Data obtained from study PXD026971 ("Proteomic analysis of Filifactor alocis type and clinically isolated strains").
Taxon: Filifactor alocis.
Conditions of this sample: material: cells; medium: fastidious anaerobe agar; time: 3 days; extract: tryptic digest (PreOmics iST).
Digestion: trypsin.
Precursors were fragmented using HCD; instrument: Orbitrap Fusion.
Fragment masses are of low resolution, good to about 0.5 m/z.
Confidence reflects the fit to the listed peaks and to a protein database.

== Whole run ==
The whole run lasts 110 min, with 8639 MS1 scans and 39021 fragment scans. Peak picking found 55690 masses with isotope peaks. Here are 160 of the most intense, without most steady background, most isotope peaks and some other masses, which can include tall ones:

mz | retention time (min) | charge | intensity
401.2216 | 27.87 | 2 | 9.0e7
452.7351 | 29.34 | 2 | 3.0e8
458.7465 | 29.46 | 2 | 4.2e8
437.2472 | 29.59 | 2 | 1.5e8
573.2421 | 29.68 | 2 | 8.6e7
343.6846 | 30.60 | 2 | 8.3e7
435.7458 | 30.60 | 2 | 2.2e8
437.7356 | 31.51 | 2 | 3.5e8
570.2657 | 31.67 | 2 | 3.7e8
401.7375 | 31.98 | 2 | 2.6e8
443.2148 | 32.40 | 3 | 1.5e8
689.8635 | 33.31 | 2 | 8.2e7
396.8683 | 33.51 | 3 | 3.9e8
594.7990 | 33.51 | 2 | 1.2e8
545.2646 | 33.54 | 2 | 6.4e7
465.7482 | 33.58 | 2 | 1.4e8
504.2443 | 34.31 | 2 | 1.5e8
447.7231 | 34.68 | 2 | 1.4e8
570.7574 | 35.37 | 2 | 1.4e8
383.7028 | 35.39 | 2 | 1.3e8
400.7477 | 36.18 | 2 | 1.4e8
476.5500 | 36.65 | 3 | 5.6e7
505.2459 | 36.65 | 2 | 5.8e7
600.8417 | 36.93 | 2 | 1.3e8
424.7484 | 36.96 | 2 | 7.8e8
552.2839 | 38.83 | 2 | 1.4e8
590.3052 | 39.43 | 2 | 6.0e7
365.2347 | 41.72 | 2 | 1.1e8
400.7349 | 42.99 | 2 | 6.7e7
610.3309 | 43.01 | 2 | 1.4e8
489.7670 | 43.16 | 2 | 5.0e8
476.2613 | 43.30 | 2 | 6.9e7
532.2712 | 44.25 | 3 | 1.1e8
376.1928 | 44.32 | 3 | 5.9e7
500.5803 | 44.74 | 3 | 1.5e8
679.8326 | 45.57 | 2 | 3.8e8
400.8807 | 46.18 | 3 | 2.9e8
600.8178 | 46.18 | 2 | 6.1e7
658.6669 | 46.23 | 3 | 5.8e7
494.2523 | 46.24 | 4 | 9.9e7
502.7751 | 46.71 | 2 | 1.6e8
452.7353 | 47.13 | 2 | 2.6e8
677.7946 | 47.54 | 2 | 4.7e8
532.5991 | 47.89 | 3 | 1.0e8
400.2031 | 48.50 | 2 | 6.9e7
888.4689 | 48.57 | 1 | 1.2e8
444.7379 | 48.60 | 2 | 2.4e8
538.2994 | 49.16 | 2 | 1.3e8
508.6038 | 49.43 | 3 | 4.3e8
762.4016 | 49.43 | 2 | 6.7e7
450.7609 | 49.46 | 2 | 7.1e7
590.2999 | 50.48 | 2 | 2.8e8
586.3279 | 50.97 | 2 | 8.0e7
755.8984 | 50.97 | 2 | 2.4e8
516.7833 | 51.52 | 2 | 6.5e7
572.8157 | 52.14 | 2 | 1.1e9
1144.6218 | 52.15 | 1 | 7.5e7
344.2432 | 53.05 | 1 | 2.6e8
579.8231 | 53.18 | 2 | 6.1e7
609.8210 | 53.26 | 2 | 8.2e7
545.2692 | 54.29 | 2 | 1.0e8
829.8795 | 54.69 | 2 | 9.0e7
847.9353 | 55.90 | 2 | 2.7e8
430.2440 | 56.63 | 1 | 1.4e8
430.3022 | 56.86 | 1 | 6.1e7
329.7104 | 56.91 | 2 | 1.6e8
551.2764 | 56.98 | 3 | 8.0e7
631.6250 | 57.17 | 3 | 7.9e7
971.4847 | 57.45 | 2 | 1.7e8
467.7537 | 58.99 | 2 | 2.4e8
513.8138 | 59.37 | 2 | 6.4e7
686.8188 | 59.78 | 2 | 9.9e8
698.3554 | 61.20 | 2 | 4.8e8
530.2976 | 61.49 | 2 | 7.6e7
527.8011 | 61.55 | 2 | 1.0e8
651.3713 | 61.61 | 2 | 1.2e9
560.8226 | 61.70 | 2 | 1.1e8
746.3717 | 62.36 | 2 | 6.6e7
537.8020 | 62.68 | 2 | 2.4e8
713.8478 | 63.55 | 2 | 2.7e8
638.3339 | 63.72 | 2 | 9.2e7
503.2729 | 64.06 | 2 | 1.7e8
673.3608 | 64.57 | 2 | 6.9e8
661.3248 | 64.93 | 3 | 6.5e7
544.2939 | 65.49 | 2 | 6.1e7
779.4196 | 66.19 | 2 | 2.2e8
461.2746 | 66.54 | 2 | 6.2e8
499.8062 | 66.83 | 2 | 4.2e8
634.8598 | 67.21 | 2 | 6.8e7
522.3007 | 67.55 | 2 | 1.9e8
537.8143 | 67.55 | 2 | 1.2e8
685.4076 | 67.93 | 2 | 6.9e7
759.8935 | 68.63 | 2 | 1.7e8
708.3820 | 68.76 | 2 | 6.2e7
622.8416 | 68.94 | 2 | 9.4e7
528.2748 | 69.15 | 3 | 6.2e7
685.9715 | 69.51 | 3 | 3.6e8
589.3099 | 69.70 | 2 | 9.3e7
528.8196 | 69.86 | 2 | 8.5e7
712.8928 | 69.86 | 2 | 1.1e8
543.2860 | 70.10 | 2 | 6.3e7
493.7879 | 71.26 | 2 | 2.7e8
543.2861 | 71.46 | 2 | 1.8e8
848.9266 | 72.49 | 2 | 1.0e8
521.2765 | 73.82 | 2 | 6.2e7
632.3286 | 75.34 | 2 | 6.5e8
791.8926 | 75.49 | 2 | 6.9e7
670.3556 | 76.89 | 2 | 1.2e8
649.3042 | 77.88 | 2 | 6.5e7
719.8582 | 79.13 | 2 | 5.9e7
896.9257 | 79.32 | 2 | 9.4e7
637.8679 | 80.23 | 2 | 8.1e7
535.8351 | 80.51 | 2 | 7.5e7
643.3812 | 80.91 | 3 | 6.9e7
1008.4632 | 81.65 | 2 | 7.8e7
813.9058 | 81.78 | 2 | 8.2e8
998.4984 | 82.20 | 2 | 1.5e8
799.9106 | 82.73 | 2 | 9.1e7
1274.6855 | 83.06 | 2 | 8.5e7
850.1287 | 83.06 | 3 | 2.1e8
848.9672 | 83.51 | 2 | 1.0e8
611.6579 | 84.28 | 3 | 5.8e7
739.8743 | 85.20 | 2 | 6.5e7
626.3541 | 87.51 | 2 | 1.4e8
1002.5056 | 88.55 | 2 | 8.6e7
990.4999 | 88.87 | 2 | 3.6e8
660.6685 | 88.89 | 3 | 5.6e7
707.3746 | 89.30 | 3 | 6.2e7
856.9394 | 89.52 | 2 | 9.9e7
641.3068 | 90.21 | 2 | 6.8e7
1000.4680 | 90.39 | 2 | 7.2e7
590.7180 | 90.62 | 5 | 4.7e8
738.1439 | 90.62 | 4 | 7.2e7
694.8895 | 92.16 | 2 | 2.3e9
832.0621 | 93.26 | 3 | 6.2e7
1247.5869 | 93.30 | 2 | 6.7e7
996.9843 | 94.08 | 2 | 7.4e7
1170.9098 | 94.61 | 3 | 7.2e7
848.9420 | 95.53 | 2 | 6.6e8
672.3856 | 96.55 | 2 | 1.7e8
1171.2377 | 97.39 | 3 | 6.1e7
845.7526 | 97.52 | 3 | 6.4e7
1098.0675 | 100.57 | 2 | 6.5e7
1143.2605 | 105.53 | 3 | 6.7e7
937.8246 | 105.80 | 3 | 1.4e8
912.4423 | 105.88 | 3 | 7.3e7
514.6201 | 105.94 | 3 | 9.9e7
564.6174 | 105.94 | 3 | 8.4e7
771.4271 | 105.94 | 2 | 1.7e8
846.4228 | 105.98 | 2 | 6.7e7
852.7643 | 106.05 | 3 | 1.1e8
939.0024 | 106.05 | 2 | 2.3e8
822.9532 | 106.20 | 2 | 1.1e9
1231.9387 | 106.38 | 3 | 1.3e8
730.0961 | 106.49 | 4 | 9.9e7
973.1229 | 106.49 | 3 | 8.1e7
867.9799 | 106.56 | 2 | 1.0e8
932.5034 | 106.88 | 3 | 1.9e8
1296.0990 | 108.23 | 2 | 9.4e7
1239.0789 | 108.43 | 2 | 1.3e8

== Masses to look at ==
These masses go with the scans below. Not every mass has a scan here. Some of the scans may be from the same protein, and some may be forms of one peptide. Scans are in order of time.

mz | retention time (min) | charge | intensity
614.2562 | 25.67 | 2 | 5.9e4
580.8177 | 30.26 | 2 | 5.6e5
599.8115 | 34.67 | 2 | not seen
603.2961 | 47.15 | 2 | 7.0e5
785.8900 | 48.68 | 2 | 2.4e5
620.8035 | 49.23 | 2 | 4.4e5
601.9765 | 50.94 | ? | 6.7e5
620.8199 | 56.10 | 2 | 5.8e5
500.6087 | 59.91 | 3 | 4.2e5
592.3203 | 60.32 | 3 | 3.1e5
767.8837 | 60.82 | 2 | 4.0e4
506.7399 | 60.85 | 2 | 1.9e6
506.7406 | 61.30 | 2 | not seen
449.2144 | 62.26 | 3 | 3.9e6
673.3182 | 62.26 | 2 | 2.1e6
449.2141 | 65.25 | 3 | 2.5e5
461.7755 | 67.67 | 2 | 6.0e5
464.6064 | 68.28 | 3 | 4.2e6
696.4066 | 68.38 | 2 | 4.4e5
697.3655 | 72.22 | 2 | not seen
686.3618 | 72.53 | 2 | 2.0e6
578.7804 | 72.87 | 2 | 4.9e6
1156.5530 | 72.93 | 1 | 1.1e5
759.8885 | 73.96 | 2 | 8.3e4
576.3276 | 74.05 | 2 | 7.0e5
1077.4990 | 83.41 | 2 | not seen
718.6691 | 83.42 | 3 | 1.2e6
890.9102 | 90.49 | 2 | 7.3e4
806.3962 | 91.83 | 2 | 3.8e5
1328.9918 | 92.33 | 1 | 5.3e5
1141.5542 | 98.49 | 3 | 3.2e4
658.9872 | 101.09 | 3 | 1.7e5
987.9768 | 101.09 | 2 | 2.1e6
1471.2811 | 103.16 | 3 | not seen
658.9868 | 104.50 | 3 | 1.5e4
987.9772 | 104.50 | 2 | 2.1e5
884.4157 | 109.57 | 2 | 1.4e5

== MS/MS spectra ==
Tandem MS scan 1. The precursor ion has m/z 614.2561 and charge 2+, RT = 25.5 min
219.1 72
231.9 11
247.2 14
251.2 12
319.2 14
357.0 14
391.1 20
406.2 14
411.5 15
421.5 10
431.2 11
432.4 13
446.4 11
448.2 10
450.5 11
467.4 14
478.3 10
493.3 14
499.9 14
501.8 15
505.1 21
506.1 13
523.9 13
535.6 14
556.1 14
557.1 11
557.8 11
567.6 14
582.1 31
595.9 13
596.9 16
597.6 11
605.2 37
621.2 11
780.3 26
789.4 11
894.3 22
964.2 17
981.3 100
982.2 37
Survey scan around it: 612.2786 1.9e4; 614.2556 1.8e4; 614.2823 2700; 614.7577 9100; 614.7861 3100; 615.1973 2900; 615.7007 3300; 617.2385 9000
Assigned peaks:
219.1: a2
231.9: y2
247.2: b2
319.2: y3
431.2: b4-NH3 or y4-NH3
448.2: y4 or b4
505.1: y5
605.2: prec-H2O²⁺
780.3: y7 or b7
894.3: y8
981.3: y9
982.2: y9 M+1
Proposed peptide: VFSNC(+57.02)DGESGR
Probability: 99%
Source protein: Uncharacterized protein (HMPREF0389_01331, D6GT93)

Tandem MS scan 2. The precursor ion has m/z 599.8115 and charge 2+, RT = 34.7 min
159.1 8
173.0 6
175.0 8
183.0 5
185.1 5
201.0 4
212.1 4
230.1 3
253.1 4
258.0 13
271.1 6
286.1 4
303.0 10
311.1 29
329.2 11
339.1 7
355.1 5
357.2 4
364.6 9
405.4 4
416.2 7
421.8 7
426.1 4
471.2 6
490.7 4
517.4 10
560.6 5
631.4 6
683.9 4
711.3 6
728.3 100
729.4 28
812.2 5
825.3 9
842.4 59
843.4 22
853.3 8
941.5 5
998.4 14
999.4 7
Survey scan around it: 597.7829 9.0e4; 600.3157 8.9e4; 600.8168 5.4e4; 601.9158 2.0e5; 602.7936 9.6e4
Assigned peaks:
173.0: a2
175.0: y1
183.0: b2-H2O
201.0: b2
230.1: a3
258.0: b3
286.1: y2-NH3
303.0: y2
329.2: a4
339.1: b4-H2O
357.2: b4
364.6: y6²⁺
416.2: y3
421.8: y7²⁺
471.2: b5
490.7: y9-H2O²⁺
517.4: y4
631.4: y5
711.3: y6-NH3
728.3: y6
729.4: y6 M+1
825.3: y7-NH3
842.4: y7
843.4: y7 M+1
941.5: y8
998.4: y9
999.4: y9 M+1
Proposed peptide: EAGVNPNTIQR
Probability: 99%
Source protein: Transcriptional regulator, GntR family (HMPREF0389_01511, D6GTS2)

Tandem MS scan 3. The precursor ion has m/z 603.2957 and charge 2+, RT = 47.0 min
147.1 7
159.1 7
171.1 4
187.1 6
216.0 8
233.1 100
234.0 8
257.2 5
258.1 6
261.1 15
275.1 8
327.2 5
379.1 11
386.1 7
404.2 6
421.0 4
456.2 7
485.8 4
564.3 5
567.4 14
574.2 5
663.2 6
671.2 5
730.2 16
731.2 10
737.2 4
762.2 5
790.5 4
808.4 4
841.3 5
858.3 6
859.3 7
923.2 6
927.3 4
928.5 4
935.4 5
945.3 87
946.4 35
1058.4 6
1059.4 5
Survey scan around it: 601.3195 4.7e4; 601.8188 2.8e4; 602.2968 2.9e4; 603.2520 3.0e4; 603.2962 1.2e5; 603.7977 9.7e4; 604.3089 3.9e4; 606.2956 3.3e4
Assigned peaks:
147.1: y1
233.1: a2
258.1: y2-NH3
261.1: b2
275.1: y2
386.1: y3-H2O
404.2: y3
567.4: y4
730.2: y5
841.3: y6-NH3
858.3: y6
927.3: y7-H2O
945.3: y7
946.4: y7 M+1
1058.4: y8
1059.4: b8
Proposed peptide: FISQYYEQK
Probability: 99%
Source protein: Transcriptional regulator, GntR family (HMPREF0389_01511, D6GTS2)

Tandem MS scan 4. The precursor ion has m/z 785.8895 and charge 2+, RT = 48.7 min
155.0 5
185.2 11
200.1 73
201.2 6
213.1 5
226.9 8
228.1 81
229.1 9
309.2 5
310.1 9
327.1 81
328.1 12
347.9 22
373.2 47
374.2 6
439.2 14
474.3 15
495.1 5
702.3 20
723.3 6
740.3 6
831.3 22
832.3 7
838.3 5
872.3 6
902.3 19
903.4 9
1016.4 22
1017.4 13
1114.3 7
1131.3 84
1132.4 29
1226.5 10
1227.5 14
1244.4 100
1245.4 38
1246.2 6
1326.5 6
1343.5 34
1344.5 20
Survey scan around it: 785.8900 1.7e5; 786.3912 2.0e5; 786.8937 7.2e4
Assigned peaks:
200.1: a2
228.1: b2
309.2: b3-H2O
310.1: b3-NH3
327.1: b3
373.2: y3
374.2: y3 M+1
474.3: y4
702.3: y6
723.3: b7-NH3
740.3: b7
831.3: y7
832.3: y7 M+1
902.3: y8
903.4: y8 M+1
1016.4: y9
1017.4: y9 M+1
1114.3: y10-NH3
1131.3: y10
1132.4: y10 M+1
1226.5: y11-H2O
1227.5: y11-NH3
1244.4: y11
1245.4: y11 M+1
1326.5: y12-NH3
1343.5: y12
1344.5: y12 M+1
Proposed peptide: NLVLDNAENNTPEK
Probability: 99%
Source protein: Lipoprotein (HMPREF0389_01029, D6GQQ4)

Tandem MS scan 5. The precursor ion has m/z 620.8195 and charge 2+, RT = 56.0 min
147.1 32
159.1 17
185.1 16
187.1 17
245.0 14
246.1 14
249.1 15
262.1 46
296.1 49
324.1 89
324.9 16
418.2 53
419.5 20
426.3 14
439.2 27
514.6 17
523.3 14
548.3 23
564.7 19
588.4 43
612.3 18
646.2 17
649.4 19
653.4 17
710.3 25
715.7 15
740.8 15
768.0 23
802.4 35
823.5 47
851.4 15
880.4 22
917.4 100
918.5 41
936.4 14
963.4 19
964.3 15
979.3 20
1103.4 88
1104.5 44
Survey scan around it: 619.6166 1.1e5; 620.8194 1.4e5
Assigned peaks:
147.1: y1
159.1: immonium W
245.0: y2-NH3
262.1: y2
296.1: a2
324.1: b2
418.2: y4
439.2: b3
588.4: y6
653.4: b5
710.3: b6
802.4: y8
823.5: b7
880.4: b8
917.4: y9
918.5: y9 M+1
979.3: b9
1103.4: y10
1104.5: y10 M+1
Proposed peptide: HWDTIGIGVDK
Probability: 99%
Source protein: Uncharacterized protein (HMPREF0389_01331, D6GT93)

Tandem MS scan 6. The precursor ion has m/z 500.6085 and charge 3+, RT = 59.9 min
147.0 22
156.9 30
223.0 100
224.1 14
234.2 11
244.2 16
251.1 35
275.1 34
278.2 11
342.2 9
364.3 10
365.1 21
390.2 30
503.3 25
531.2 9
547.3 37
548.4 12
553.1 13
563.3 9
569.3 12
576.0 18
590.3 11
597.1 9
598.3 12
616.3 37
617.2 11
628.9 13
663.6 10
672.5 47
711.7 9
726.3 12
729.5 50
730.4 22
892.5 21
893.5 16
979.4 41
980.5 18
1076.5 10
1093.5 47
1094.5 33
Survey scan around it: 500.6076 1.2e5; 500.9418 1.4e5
Assigned peaks:
147.0: y1
156.9: b2
244.2: b3 or y6³⁺
275.1: y2
365.1: y6²⁺ or y9³⁺
390.2: y3
503.3: y4
547.3: y9²⁺
598.3: y5-H2O
616.3: y5
617.2: y5 M+1
628.9: y10²⁺
672.5: y11²⁺
729.5: y6
730.4: y6 M+1
892.5: y7
979.4: y8
980.5: y8 M+1
1076.5: y9-NH3
1093.5: y9
1094.5: y9 M+1
Proposed peptide: GVSYNSYLLLDKK
Probability: 99%
Source protein: Metallo-beta-lactamase domain protein (HMPREF0389_01463, D6GTM5)

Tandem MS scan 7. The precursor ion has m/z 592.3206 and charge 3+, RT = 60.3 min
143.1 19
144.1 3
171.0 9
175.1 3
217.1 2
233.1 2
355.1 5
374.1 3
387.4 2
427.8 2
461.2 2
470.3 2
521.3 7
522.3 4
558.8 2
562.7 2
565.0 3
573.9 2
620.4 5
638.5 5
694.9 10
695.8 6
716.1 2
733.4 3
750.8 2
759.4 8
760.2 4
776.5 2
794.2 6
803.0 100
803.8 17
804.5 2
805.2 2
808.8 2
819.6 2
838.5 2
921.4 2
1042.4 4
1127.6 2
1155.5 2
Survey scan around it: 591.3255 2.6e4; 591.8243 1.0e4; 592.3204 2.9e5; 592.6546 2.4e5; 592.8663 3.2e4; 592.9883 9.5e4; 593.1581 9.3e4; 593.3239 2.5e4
Assigned peaks:
143.1: a2
171.0: b2
175.1: y1
374.1: y3
521.3: y4
565.0: y9-H2O²⁺
573.9: y9²⁺
620.4: y5
638.5: y10²⁺
694.9: y11²⁺
733.4: y6
759.4: y12²⁺
803.0: y13²⁺
1042.4: b9
1155.5: b10
Proposed peptide: AVSELEREQLVFAQR
Probability: 99%
Source protein: Transcriptional regulator, GntR family (HMPREF0389_01511, D6GTS2)

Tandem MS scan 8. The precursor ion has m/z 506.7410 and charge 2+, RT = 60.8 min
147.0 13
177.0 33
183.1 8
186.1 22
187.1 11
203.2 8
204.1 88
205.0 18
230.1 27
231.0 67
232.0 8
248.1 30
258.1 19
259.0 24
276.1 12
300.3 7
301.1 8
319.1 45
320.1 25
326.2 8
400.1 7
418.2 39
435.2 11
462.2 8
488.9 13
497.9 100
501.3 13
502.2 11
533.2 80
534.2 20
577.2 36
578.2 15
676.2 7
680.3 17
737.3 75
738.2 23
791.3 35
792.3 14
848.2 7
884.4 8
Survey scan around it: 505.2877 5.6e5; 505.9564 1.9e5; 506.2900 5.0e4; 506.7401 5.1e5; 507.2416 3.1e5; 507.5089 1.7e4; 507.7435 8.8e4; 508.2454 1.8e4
Assigned peaks:
147.0: y1
186.1: y2-H2O
204.1: y2
248.1: a2
258.1: b2-H2O
259.0: b2-NH3
276.1: b2
301.1: y3-H2O
319.1: y3
400.1: y4-H2O
418.2: y4
462.2: b4-H2O
497.9: prec-H2O²⁺
533.2: y5
534.2: y5 M+1
577.2: b5-H2O
676.2: b6-H2O
680.3: y6
737.3: y7
738.2: y7 M+1
791.3: b7-H2O
848.2: b8-H2O
884.4: y8
Proposed peptide: QFGFDVDGK
Probability: 99%
Source protein: Metallo-beta-lactamase domain protein (HMPREF0389_01463, D6GTM5)

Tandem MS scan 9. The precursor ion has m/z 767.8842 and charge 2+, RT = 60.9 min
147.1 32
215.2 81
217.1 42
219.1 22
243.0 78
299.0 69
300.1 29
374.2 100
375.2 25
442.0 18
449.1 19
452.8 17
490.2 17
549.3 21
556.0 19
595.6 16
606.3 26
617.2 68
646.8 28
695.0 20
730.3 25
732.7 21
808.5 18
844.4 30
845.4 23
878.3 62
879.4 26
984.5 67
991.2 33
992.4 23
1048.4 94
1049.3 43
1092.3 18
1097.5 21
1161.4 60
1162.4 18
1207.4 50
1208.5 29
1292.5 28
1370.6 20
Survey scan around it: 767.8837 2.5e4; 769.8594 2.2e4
Assigned peaks:
147.1: y1
215.2: a2
243.0: b2
374.2: y3 or b3
617.2: y5
646.8: y11²⁺
730.3: y6
844.4: y7
991.2: y8
992.4: y8 M+1
1048.4: y9
1049.3: y9 M+1
1161.4: y10 or b10
1292.5: y11
1370.6: b12-H2O
Proposed peptide: EIMLGM(+15.99)NINEVQK
Probability: 99%
Source protein: Uncharacterized protein (HMPREF0389_01331, D6GT93)

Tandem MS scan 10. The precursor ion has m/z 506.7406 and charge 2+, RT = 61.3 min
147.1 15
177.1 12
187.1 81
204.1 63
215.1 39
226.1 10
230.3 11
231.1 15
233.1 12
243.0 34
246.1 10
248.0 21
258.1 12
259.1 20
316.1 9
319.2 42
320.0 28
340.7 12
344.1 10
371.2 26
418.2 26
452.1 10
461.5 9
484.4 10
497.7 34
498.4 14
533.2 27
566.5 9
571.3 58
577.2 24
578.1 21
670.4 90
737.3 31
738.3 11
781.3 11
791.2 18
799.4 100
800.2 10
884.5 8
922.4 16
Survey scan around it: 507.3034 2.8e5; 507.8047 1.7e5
Same precursor as scan 8. Shared peaks include that scan's y1, y2, y3, y4, y5, y7 and y8.
Assigned peaks:
147.1: y1
187.1: y2-NH3
204.1: y2
248.0: a2
258.1: b2-H2O
259.1: b2-NH3
316.1: b3-NH3
319.2: y3
340.7: y6²⁺
418.2: y4
497.7: prec-H2O²⁺
533.2: y5
577.2: b5-H2O
737.3: y7
738.3: y7 M+1
781.3: a7
791.2: b7-H2O
884.5: y8
Proposed peptide: QFGFDVDGK
Probability: 99%
Source protein: Metallo-beta-lactamase domain protein (HMPREF0389_01463, D6GTM5)

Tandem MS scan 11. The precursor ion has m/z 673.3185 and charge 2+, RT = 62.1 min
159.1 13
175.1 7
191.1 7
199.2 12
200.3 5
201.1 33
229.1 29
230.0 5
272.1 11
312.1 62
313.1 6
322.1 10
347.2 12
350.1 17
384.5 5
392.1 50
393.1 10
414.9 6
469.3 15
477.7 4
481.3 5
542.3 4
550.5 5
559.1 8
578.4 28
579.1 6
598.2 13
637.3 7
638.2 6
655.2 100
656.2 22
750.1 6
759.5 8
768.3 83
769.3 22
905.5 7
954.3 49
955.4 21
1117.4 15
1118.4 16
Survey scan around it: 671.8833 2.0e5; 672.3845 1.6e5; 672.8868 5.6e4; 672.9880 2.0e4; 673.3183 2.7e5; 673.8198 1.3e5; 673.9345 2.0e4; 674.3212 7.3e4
Assigned peaks:
159.1: immonium W
175.1: y1
201.1: a2
229.1: b2
312.1: y2
392.1: b3
393.1: b3 M+1
477.7: y8²⁺
559.1: y9²⁺
578.4: b4
598.2: y5
637.3: y6-H2O
655.2: y6
656.2: y6 M+1
768.3: y7
769.3: y7 M+1
954.3: y8
955.4: y8 M+1
1117.4: y9
Proposed peptide: DLYWIGGNDHR
Probability: 99%
Source protein: Metallo-beta-lactamase domain protein (HMPREF0389_01463, D6GTM5)

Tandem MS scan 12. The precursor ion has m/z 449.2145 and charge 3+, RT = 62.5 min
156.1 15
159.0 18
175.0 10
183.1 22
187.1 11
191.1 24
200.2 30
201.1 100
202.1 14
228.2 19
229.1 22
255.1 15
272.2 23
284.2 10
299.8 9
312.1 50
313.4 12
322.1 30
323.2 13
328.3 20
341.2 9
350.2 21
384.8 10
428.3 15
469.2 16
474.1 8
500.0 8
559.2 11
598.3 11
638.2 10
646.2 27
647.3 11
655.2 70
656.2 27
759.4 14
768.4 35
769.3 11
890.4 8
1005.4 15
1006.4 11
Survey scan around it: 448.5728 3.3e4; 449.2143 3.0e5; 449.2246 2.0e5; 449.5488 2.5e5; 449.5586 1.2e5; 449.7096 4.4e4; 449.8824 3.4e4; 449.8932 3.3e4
The same neutral mass as scan 11, at another charge and at about the same time. The peaks in common include that scan's b2, y1, y2, y5, y6, y7 and y9²⁺.
Assigned peaks:
159.0: immonium W
175.0: y1
200.2: y5³⁺
201.1: a2
229.1: b2
299.8: y5²⁺
312.1: y2
328.3: y6²⁺
384.8: y7²⁺
559.2: y9²⁺
598.3: y5
638.2: y6-NH3
655.2: y6
656.2: y6 M+1
768.4: y7
769.3: y7 M+1
Proposed peptide: DLYWIGGNDHR
Probability: 99%
Source protein: Metallo-beta-lactamase domain protein (HMPREF0389_01463, D6GTM5)

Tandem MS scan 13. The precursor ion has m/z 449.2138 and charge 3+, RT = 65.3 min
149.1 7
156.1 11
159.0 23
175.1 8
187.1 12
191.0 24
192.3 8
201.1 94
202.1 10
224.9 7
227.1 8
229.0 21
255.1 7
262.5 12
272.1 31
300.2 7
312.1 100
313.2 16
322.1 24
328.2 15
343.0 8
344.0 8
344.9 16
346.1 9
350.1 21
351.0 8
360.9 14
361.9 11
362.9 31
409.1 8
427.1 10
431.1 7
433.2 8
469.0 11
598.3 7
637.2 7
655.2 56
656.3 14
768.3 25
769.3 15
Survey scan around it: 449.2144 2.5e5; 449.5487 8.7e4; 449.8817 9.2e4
Same precursor as scan 12, but 3 min later. Shared peaks include that scan's b2, y1, y2, y5, y6, y6²⁺ and y7.
Assigned peaks:
159.0: immonium W
175.1: y1
201.1: a2
229.0: b2
312.1: y2
328.2: y6²⁺
409.1: y3-H2O
427.1: y3
598.3: y5
637.2: y6-H2O
655.2: y6
656.3: y6 M+1
768.3: y7
769.3: y7 M+1
Proposed peptide: DLYWIGGNDHR
Probability: 99%
Source protein: Metallo-beta-lactamase domain protein (HMPREF0389_01463, D6GTM5)

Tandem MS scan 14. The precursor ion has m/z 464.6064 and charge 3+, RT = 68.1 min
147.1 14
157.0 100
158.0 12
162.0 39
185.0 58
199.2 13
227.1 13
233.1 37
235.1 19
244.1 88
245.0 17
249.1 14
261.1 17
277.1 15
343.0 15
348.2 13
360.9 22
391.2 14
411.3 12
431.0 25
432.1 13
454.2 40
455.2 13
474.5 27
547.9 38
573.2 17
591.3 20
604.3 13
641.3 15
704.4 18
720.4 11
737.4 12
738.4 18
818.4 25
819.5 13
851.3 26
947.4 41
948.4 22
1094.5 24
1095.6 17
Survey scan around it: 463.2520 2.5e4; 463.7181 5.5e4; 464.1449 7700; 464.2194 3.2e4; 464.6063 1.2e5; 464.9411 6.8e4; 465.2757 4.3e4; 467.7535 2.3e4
Assigned peaks:
147.1: y1
157.0: a2
185.0: b2
244.1: y2
454.2: y4
455.2: y4 M+1
474.5: y8²⁺
547.9: y9²⁺
591.3: y5
604.3: y10²⁺
704.4: y6
818.4: y7
819.5: y7 M+1
947.4: y8
948.4: y8 M+1
1094.5: y9
1095.6: y9 M+1
Proposed peptide: LALFENIHPIPK
Probability: 99%
Source protein: Metallo-beta-lactamase domain protein (HMPREF0389_01463, D6GTM5)

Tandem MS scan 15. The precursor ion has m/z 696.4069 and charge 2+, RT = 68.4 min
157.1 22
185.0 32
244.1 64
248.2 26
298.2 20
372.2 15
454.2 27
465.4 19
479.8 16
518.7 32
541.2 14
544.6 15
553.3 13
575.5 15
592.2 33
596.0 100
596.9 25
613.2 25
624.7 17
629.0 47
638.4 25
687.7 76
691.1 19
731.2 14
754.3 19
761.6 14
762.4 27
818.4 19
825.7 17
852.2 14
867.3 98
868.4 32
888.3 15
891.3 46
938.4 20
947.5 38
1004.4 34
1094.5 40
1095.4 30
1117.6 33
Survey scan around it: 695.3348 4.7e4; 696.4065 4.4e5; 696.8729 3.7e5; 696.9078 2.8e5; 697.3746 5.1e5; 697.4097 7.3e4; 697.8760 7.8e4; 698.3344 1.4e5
Same neutral mass as scan 14, in a different charge state and at about the same time. Recurring here: that scan's b2, y2, y4, y7, y8 and y9.
Assigned peaks:
157.1: a2
185.0: b2
244.1: y2
298.2: b3
454.2: y4
465.4: y8-H2O²⁺
687.7: prec-H2O²⁺
818.4: y7
938.4: b8
947.5: y8
1094.5: y9
1095.4: y9 M+1
Proposed peptide: LALFENIHPIPK
Probability: 99%
Source protein: Metallo-beta-lactamase domain protein (HMPREF0389_01463, D6GTM5)

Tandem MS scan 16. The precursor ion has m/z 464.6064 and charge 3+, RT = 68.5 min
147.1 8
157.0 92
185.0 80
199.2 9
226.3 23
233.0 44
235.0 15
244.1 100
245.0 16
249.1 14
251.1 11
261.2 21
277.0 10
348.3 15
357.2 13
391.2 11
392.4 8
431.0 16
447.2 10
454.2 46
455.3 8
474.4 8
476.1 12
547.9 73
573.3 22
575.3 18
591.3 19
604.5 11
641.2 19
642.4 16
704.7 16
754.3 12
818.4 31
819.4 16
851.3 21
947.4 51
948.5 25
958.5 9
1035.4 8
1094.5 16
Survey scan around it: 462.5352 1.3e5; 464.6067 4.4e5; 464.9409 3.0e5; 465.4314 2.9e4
The same precursor as scan 14 and at about the same time. The peaks in common include scan 14's y4, y5, y7, y8, y8²⁺, y9, y9²⁺ and y10²⁺.
Assigned peaks:
147.1: y1
157.0: a2
185.0: b2
244.1: y2
357.2: y3
454.2: y4
455.3: y4 M+1
474.4: y8²⁺
547.9: y9²⁺
573.3: y5-H2O
575.3: b10²⁺
591.3: y5
604.5: y10²⁺
818.4: y7
819.4: y7 M+1
947.4: y8
948.5: y8 M+1
1035.4: b9
1094.5: y9
Proposed peptide: LALFENIHPIPK
Probability: 99%
Source protein: Metallo-beta-lactamase domain protein (HMPREF0389_01463, D6GTM5)

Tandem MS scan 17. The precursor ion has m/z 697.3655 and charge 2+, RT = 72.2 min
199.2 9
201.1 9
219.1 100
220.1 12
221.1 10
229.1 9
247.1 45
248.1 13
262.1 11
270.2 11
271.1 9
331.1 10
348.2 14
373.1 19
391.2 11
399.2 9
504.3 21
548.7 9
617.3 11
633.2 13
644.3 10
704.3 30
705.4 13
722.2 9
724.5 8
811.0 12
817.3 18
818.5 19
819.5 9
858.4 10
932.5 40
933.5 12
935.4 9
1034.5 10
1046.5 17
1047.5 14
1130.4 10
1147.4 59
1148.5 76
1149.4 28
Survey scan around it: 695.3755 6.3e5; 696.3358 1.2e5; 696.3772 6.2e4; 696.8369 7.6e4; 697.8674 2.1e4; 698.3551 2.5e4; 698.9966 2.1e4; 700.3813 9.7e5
Assigned peaks:
219.1: a2
229.1: b2-H2O
247.1: b2
262.1: y2
348.2: b3
373.1: y3-H2O
391.2: y3
504.3: y4
617.3: y5
704.3: y6
705.4: y6 M+1
817.3: y7
932.5: y8
933.5: y8 M+1
1046.5: y9
1047.5: y9 M+1
1147.4: y10
Proposed peptide: FVTNDISLIEDK
Probability: 99%
Source protein: Transcriptional regulator, GntR family (HMPREF0389_01511, D6GTS2)

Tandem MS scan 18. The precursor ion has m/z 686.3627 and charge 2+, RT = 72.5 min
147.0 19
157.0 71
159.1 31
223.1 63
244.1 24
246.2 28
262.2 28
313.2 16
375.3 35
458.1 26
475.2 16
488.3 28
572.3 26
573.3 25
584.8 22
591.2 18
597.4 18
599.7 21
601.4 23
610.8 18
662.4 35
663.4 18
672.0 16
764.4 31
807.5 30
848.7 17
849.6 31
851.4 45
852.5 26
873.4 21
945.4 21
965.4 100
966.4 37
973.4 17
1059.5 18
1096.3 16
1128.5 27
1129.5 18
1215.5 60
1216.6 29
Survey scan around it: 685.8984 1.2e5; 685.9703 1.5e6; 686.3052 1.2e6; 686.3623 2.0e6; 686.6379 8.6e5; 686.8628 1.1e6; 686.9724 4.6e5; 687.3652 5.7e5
Against scan 6, the neutral mass is about 128.09 Da lighter. The peaks in common include that scan's b2 and y1. Moved by the same mass: that scan's y3 to 262.2 (y2 here), y4 to 375.3 (y3 here), y5 to 488.3 (y4 here), y6 to 601.4 (y5 here), y7 to 764.4 (y6 here).
Assigned peaks:
147.0: y1
157.0: b2
244.1: b3
262.2: y2
375.3: y3
488.3: y4
591.2: b6-NH3
601.4: y5
764.4: y6
851.4: y7
852.5: y7 M+1
965.4: y8
966.4: y8 M+1
1128.5: y9
1129.5: y9 M+1
1215.5: y10
1216.6: y10 M+1
Proposed peptide: GVSYNSYLLLDK
Probability: 99%
Source protein: Metallo-beta-lactamase domain protein (HMPREF0389_01463, D6GTM5)

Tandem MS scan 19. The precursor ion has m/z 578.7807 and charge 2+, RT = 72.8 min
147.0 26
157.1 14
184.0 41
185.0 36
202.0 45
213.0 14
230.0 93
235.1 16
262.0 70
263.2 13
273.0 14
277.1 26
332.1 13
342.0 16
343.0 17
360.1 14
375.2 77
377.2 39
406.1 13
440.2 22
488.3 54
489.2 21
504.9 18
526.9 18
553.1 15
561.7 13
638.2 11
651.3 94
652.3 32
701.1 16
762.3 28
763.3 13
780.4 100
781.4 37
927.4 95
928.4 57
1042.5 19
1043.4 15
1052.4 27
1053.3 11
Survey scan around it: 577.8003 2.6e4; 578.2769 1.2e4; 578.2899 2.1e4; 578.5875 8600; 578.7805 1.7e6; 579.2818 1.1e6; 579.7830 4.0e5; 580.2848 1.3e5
Assigned peaks:
147.0: y1
202.0: a2
213.0: b2-NH3
230.0: b2
262.0: y2
360.1: b3-NH3
375.2: y3
377.2: b3
488.3: y4
489.2: y4 M+1
651.3: y5
652.3: y5 M+1
762.3: y6-H2O
763.3: y6-H2O M+1
780.4: y6
781.4: y6 M+1
927.4: y7
928.4: y7 M+1
1042.5: y8
1043.4: y8 M+1
Proposed peptide: NDFEYLLDK
Probability: 99%
Source protein: Metallo-beta-lactamase domain protein (HMPREF0389_01463, D6GTM5)

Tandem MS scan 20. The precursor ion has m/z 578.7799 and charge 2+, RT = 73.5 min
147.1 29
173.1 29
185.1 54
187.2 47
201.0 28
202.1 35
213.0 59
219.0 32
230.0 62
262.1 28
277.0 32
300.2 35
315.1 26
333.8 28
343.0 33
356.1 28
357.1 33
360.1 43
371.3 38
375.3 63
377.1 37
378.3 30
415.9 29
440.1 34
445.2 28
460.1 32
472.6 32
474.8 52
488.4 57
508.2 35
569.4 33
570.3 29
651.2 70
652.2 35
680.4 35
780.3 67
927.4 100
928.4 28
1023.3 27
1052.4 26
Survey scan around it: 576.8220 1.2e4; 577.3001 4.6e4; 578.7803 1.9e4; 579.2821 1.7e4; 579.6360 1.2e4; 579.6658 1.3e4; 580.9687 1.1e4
Same precursor as scan 19. The peaks in common include that scan's b3, y1, y2, y3, y4, y5, y6 and y7.
Assigned peaks:
147.1: y1
202.1: a2
213.0: b2-NH3
230.0: b2
262.1: y2
360.1: b3-NH3
375.3: y3
377.1: b3
488.4: y4
569.4: prec-H2O²⁺
651.2: y5
652.2: y5 M+1
780.3: y6
927.4: y7
928.4: y7 M+1
Proposed peptide: NDFEYLLDK
Probability: 99%
Source protein: Metallo-beta-lactamase domain protein (HMPREF0389_01463, D6GTM5)

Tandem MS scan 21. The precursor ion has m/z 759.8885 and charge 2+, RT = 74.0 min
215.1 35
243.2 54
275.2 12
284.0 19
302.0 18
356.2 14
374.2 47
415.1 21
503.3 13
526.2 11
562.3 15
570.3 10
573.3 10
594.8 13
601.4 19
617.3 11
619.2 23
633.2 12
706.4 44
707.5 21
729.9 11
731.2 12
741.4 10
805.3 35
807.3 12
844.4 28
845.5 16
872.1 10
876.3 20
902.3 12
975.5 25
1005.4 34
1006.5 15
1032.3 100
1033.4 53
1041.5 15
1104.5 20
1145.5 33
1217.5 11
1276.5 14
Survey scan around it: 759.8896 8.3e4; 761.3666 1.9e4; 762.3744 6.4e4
Relative to scan 9, this peptide measures about 15.99 Da lighter. Shared peaks include scan 9's b2, y5 and y7. Moved by the same mass: scan 9's y8 to 975.5, y9 to 1032.3, y11 to 1276.5.
Assigned peaks:
215.1: a2
243.2: b2
275.2: y2
356.2: b3-H2O
374.2: y3
503.3: y4
526.2: b5-H2O
573.3: y10²⁺
617.3: y5
844.4: y7
845.5: y7 M+1
975.5: y8
1032.3: y9
1033.4: y9 M+1
1145.5: y10
1276.5: y11
Proposed peptide: EIMLGMNINEVQK
Probability: 99%
Source protein: Uncharacterized protein (HMPREF0389_01331, D6GT93)

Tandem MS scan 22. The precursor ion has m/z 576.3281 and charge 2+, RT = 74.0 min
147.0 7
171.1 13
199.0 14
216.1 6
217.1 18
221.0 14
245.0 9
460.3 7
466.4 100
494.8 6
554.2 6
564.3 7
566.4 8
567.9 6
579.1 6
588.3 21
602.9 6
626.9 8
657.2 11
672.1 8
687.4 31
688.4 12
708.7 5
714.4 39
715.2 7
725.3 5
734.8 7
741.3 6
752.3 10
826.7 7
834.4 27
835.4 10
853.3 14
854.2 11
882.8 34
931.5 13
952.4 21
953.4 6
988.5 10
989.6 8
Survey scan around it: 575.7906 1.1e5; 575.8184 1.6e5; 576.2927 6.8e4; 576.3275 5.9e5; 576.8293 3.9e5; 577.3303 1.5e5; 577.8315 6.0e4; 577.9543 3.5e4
Assigned peaks:
147.0: y1
221.0: b2
460.3: y4
466.4: y8²⁺
494.8: y9²⁺
564.3: b5
588.3: y5
687.4: y6
688.4: y6 M+1
834.4: y7
835.4: y7 M+1
931.5: y8
988.5: y9
Proposed peptide: YGPFVQSLLK
Probability: 99%
Source protein: Metallo-beta-lactamase domain protein (HMPREF0389_01463, D6GTM5)

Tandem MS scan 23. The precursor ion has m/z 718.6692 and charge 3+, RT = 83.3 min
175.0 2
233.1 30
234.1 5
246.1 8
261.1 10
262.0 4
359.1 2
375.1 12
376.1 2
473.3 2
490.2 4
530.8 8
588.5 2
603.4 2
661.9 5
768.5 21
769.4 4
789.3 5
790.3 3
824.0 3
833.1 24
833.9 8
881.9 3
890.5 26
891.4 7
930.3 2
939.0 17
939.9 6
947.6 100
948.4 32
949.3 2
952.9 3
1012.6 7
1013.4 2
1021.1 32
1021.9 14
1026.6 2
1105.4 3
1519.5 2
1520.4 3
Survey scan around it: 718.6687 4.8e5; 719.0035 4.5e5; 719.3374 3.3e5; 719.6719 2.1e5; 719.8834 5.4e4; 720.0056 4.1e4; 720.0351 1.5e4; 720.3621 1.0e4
Assigned peaks:
175.0: y1
233.1: a2
246.1: y2
261.1: b2
375.1: y3 or b3
530.8: y8²⁺
661.9: y10²⁺
768.5: y12²⁺
789.3: y6
790.3: y6 M+1
833.1: y13²⁺ or b13²⁺
890.5: y14²⁺ or b14²⁺
947.6: y15²⁺
1021.1: y16²⁺
Proposed peptide: LFNDEVNFDRDWIDEAR
Probability: 99%
Source protein: Metallo-beta-lactamase domain protein (HMPREF0389_01463, D6GTM5)

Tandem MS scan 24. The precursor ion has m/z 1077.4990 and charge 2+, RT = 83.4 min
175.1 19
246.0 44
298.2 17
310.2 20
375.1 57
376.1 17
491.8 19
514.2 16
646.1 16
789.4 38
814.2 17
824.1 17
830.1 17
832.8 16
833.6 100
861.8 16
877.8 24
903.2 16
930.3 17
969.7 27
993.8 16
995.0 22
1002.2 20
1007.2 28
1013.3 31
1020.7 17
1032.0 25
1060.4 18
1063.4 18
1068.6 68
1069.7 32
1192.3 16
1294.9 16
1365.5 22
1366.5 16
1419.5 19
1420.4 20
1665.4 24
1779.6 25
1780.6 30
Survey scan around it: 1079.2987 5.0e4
The same neutral mass as scan 23, in a different charge state and at about the same time. The peaks in common include scan 23's y1, y2, y6 and y16²⁺.
Assigned peaks:
175.1: y1
246.0: y2
375.1: y3 or b3
789.4: y6
814.2: b7-H2O
832.8: y13²⁺ or b13²⁺
1020.7: y16²⁺
1060.4: y8
1068.6: prec-H2O²⁺
1365.5: b11
1366.5: b11 M+1
1419.5: y11-NH3
1420.4: y11-NH3 M+1
1779.6: y14 or b14
Proposed peptide: LFNDEVNFDRDWIDEAR
Probability: 99%
Source protein: Metallo-beta-lactamase domain protein (HMPREF0389_01463, D6GTM5)

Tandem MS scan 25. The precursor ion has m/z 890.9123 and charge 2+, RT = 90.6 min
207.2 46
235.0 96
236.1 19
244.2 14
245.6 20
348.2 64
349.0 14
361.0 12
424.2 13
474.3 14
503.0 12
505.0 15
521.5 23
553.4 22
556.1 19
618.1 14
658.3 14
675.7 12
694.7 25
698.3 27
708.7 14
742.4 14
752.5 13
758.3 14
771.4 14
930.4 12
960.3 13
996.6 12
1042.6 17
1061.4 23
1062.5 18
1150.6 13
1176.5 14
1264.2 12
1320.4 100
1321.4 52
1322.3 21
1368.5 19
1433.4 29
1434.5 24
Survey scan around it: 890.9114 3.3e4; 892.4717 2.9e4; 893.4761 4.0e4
Assigned peaks:
207.2: a2
235.0: b2
348.2: b3
698.3: y5
960.3: y7
1061.4: y8
1062.5: y8 M+1
1176.5: y9
1320.4: y11
1321.4: y11 M+1
1433.4: y12
1434.5: y12 M+1
Proposed peptide: SFLLGSDTFDDC(+57.02)LYK
Probability: 95%
Source protein: Lipoprotein (HMPREF0389_01029, D6GQQ4)

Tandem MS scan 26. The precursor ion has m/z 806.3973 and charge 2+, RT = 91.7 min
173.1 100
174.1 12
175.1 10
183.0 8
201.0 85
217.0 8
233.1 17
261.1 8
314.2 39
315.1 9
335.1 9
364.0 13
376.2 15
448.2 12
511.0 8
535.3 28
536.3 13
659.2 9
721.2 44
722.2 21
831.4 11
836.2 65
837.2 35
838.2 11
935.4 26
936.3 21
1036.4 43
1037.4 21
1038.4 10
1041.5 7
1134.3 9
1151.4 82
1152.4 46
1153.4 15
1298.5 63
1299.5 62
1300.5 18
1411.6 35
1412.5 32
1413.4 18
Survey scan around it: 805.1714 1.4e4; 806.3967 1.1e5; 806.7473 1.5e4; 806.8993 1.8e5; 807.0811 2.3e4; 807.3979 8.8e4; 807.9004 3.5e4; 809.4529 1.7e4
Assigned peaks:
173.1: a2
183.0: b2-H2O
201.0: b2
314.2: b3
335.1: y2
448.2: y3
535.3: y4
536.3: y4 M+1
659.2: b6-H2O
721.2: y5
722.2: y5 M+1
836.2: y6
837.2: y6 M+1
935.4: y7
1036.4: y8
1037.4: y8 M+1
1134.3: y9-NH3
1151.4: y9
1152.4: y9 M+1
1298.5: y10
1299.5: y10 M+1
1411.6: y11
1412.5: y11 M+1
Proposed peptide: TVLFDTVDWSIC(+57.02)R
Probability: 99%
Source protein: Metallo-beta-lactamase domain protein (HMPREF0389_01463, D6GTM5)

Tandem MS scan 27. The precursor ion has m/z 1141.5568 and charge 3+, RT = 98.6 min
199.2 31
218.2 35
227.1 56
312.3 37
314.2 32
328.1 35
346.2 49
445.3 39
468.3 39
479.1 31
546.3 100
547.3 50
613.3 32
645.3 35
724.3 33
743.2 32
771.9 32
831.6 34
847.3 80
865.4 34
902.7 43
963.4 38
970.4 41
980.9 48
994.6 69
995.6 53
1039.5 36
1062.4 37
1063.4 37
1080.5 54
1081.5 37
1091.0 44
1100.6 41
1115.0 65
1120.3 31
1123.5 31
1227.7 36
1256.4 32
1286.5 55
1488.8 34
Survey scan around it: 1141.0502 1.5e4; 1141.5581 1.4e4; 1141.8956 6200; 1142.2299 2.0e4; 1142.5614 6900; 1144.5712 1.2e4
Assigned peaks:
199.2: a2
218.2: y2
227.1: b2
312.3: a3
328.1: y3-H2O
346.2: y3
445.3: y4
468.3: b4
546.3: y5
645.3: y6
847.3: y8
994.6: y9
995.6: y9 M+1
1080.5: b10
1081.5: b10 M+1
1123.5: y10
1286.5: y11
1488.8: y13
Proposed peptide: IILQPGELSEPYTFESESDYEFTTVTVQAK picked at isotope +1
Probability: 90%
Source protein: Lipoprotein (HMPREF0389_01029, D6GQQ4)

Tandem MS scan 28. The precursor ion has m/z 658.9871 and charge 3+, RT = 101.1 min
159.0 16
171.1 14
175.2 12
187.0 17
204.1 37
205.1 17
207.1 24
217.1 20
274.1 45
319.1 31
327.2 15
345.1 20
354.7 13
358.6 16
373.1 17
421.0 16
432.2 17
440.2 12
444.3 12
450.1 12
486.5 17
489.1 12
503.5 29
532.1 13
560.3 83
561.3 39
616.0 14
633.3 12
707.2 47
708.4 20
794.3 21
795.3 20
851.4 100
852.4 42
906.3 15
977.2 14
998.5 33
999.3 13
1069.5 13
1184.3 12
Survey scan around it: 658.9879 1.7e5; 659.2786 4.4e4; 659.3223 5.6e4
Assigned peaks:
187.0: y2-NH3 or b4²⁺
204.1: y2
217.1: b2
274.1: b3
319.1: y3
373.1: b4
432.2: y4
489.1: b10²⁺
503.5: y5
560.3: y6
561.3: y6 M+1
633.3: b6
707.2: y7
794.3: y8
851.4: y9
852.4: y9 M+1
906.3: b9
998.5: y10
1069.5: y11
Proposed peptide: TDGVLFSADAFGSFGALDGK
Probability: 99%
Source protein: Metallo-beta-lactamase domain protein (HMPREF0389_01463, D6GTM5)

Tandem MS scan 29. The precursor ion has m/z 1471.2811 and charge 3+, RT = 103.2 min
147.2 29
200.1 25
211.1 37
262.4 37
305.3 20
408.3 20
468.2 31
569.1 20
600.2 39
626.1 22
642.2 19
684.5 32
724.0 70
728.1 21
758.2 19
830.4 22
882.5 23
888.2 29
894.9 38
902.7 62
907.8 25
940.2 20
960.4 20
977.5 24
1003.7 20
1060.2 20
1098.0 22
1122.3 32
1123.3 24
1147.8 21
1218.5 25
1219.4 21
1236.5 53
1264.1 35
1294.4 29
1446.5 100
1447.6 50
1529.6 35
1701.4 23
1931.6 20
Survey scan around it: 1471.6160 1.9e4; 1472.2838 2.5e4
Assigned peaks: nothing assigned
Proposed peptide: none found

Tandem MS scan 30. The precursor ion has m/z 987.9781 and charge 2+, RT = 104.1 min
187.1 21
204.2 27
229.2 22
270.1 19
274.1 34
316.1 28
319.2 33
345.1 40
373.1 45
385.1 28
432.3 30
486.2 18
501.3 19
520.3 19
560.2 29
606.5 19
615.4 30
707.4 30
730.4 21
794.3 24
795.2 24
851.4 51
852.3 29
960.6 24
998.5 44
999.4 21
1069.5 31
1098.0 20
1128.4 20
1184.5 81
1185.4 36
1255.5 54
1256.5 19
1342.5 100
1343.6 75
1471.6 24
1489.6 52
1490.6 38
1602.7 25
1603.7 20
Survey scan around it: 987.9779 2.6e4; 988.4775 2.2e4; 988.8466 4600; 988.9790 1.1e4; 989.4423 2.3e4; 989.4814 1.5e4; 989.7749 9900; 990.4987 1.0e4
Same neutral mass as scan 28, at another charge, but 3 min later. Recurring here: scan 28's y3, y4, y6, y7, y8, y9, y10 and y11.
Assigned peaks:
187.1: y2-NH3
204.2: y2
274.1: b3
319.2: y3
345.1: a4
373.1: b4
432.3: y4
486.2: b5
560.2: y6
615.4: b6-H2O
707.4: y7
794.3: y8
851.4: y9
852.3: y9 M+1
998.5: y10
999.4: y10 M+1
1069.5: y11
1184.5: y12
1185.4: y12 M+1
1255.5: y13
1256.5: y13 M+1
1342.5: y14
1343.6: y14 M+1
1471.6: y15-H2O
1489.6: y15
1490.6: y15 M+1
1602.7: y16
1603.7: y16 M+1
Proposed peptide: TDGVLFSADAFGSFGALDGK
Probability: 99%
Source protein: Metallo-beta-lactamase domain protein (HMPREF0389_01463, D6GTM5)

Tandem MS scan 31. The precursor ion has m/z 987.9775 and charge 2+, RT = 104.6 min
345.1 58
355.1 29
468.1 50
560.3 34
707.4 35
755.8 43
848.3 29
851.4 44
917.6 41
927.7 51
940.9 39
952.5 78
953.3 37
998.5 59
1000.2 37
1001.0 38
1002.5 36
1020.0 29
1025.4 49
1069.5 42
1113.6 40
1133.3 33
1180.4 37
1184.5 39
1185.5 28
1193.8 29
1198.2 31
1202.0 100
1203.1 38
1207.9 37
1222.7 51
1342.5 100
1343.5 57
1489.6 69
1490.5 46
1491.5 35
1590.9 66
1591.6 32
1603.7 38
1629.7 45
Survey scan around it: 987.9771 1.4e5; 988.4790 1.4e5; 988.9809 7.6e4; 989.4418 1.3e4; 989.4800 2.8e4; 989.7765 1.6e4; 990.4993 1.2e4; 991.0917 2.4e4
Same neutral mass as scan 28, at another charge, but 4 min later. Shared peaks include scan 28's y6, y7, y9, y10 and y11.
Assigned peaks:
355.1: b4-H2O
468.1: b5-H2O
560.3: y6
707.4: y7
851.4: y9
998.5: y10
1069.5: y11
1184.5: y12
1185.5: y12 M+1
1342.5: y14
1343.5: y14 M+1
1489.6: y15
1490.5: y15 M+1
Proposed peptide: TDGVLFSADAFGSFGALDGK
Probability: 90%
Source protein: Metallo-beta-lactamase domain protein (HMPREF0389_01463, D6GTM5)

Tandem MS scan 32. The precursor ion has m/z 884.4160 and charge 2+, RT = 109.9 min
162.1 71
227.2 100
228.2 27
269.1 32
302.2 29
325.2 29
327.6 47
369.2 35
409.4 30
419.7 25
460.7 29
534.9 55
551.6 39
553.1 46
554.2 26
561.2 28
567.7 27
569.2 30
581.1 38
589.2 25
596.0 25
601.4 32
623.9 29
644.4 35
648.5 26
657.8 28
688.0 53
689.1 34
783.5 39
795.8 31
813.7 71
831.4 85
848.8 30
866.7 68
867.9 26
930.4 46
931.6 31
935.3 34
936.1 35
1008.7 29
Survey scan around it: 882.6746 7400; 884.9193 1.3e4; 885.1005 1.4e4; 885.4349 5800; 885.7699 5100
Assigned peaks: nothing assigned
Proposed peptide: no peptide assigned

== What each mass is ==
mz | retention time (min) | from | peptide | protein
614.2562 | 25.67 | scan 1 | VFSNC(+57.02)DGESGR | Uncharacterized protein (D6GT93)
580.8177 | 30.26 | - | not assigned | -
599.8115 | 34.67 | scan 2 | EAGVNPNTIQR | Transcriptional regulator, GntR family (D6GTS2)
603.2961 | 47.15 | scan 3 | FISQYYEQK | Transcriptional regulator, GntR family (D6GTS2)
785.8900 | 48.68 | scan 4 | NLVLDNAENNTPEK | Lipoprotein (D6GQQ4)
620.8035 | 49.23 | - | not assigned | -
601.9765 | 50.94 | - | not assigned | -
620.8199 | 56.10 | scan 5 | HWDTIGIGVDK | Uncharacterized protein (D6GT93)
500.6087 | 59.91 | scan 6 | GVSYNSYLLLDKK | Metallo-beta-lactamase domain protein (D6GTM5)
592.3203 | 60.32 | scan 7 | AVSELEREQLVFAQR | Transcriptional regulator, GntR family (D6GTS2)
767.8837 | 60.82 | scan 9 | EIMLGM(+15.99)NINEVQK | Uncharacterized protein (D6GT93)
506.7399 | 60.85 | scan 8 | QFGFDVDGK | Metallo-beta-lactamase domain protein (D6GTM5)
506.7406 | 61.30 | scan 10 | QFGFDVDGK | Metallo-beta-lactamase domain protein (D6GTM5)
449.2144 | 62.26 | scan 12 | DLYWIGGNDHR | Metallo-beta-lactamase domain protein (D6GTM5)
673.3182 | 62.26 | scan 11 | DLYWIGGNDHR | Metallo-beta-lactamase domain protein (D6GTM5)
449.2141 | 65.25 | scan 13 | DLYWIGGNDHR | Metallo-beta-lactamase domain protein (D6GTM5)
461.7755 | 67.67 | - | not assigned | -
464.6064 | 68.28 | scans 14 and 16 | LALFENIHPIPK | Metallo-beta-lactamase domain protein (D6GTM5)
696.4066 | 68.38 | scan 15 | LALFENIHPIPK | Metallo-beta-lactamase domain protein (D6GTM5)
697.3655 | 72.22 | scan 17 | FVTNDISLIEDK | Transcriptional regulator, GntR family (D6GTS2)
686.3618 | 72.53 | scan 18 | GVSYNSYLLLDK | Metallo-beta-lactamase domain protein (D6GTM5)
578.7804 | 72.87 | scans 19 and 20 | NDFEYLLDK | Metallo-beta-lactamase domain protein (D6GTM5)
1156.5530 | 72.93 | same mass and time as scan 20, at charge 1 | NDFEYLLDK | Metallo-beta-lactamase domain protein (D6GTM5)
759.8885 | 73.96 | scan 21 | EIMLGMNINEVQK | Uncharacterized protein (D6GT93)
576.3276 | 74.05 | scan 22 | YGPFVQSLLK | Metallo-beta-lactamase domain protein (D6GTM5)
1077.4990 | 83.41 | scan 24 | LFNDEVNFDRDWIDEAR | Metallo-beta-lactamase domain protein (D6GTM5)
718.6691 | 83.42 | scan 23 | LFNDEVNFDRDWIDEAR | Metallo-beta-lactamase domain protein (D6GTM5)
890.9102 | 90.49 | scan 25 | SFLLGSDTFDDC(+57.02)LYK | Lipoprotein (D6GQQ4)
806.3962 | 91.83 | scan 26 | TVLFDTVDWSIC(+57.02)R | Metallo-beta-lactamase domain protein (D6GTM5)
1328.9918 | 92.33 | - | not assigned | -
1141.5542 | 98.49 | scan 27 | IILQPGELSEPYTFESESDYEFTTVTVQAK picked at isotope +1 | Lipoprotein (D6GQQ4)
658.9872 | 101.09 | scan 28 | TDGVLFSADAFGSFGALDGK | Metallo-beta-lactamase domain protein (D6GTM5)
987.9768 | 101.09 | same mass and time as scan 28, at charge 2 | TDGVLFSADAFGSFGALDGK | Metallo-beta-lactamase domain protein (D6GTM5)
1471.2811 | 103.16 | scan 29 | not assigned | -
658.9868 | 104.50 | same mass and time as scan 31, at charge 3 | TDGVLFSADAFGSFGALDGK | Metallo-beta-lactamase domain protein (D6GTM5)
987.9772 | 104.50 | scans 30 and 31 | TDGVLFSADAFGSFGALDGK | Metallo-beta-lactamase domain protein (D6GTM5)
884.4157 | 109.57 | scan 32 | not assigned | -

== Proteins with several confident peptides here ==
- Scans 1, 5, 9 and 21: 3 peptides of Uncharacterized protein (HMPREF0389_01331, D6GT93). These scans cover residues 17-29, 37-47 and 133-143 of its 148 residues.
- Scans 2, 3, 7 and 17: 4 peptides of Transcriptional regulator, GntR family (HMPREF0389_01511, D6GTS2). These scans cover residues 43-68, 73-84 and 113-121 of its 121 residues.
- Scans 4, 25 and 27: 3 peptides of Lipoprotein (HMPREF0389_01029, D6GQQ4). These scans cover residues 227-255 and 259-288 of its 382 residues.
- Scans 6, 8, 10, 11, 12, 13, 14, 15, 16, 18, 19, 20, 22, 23, 24, 26, 28, 30 and 31: 10 peptides of Metallo-beta-lactamase domain protein (HMPREF0389_01463, D6GTM5). These scans cover residues 10-58, 113-121, 158-194, 204-213 and 235-243 of its 403 residues.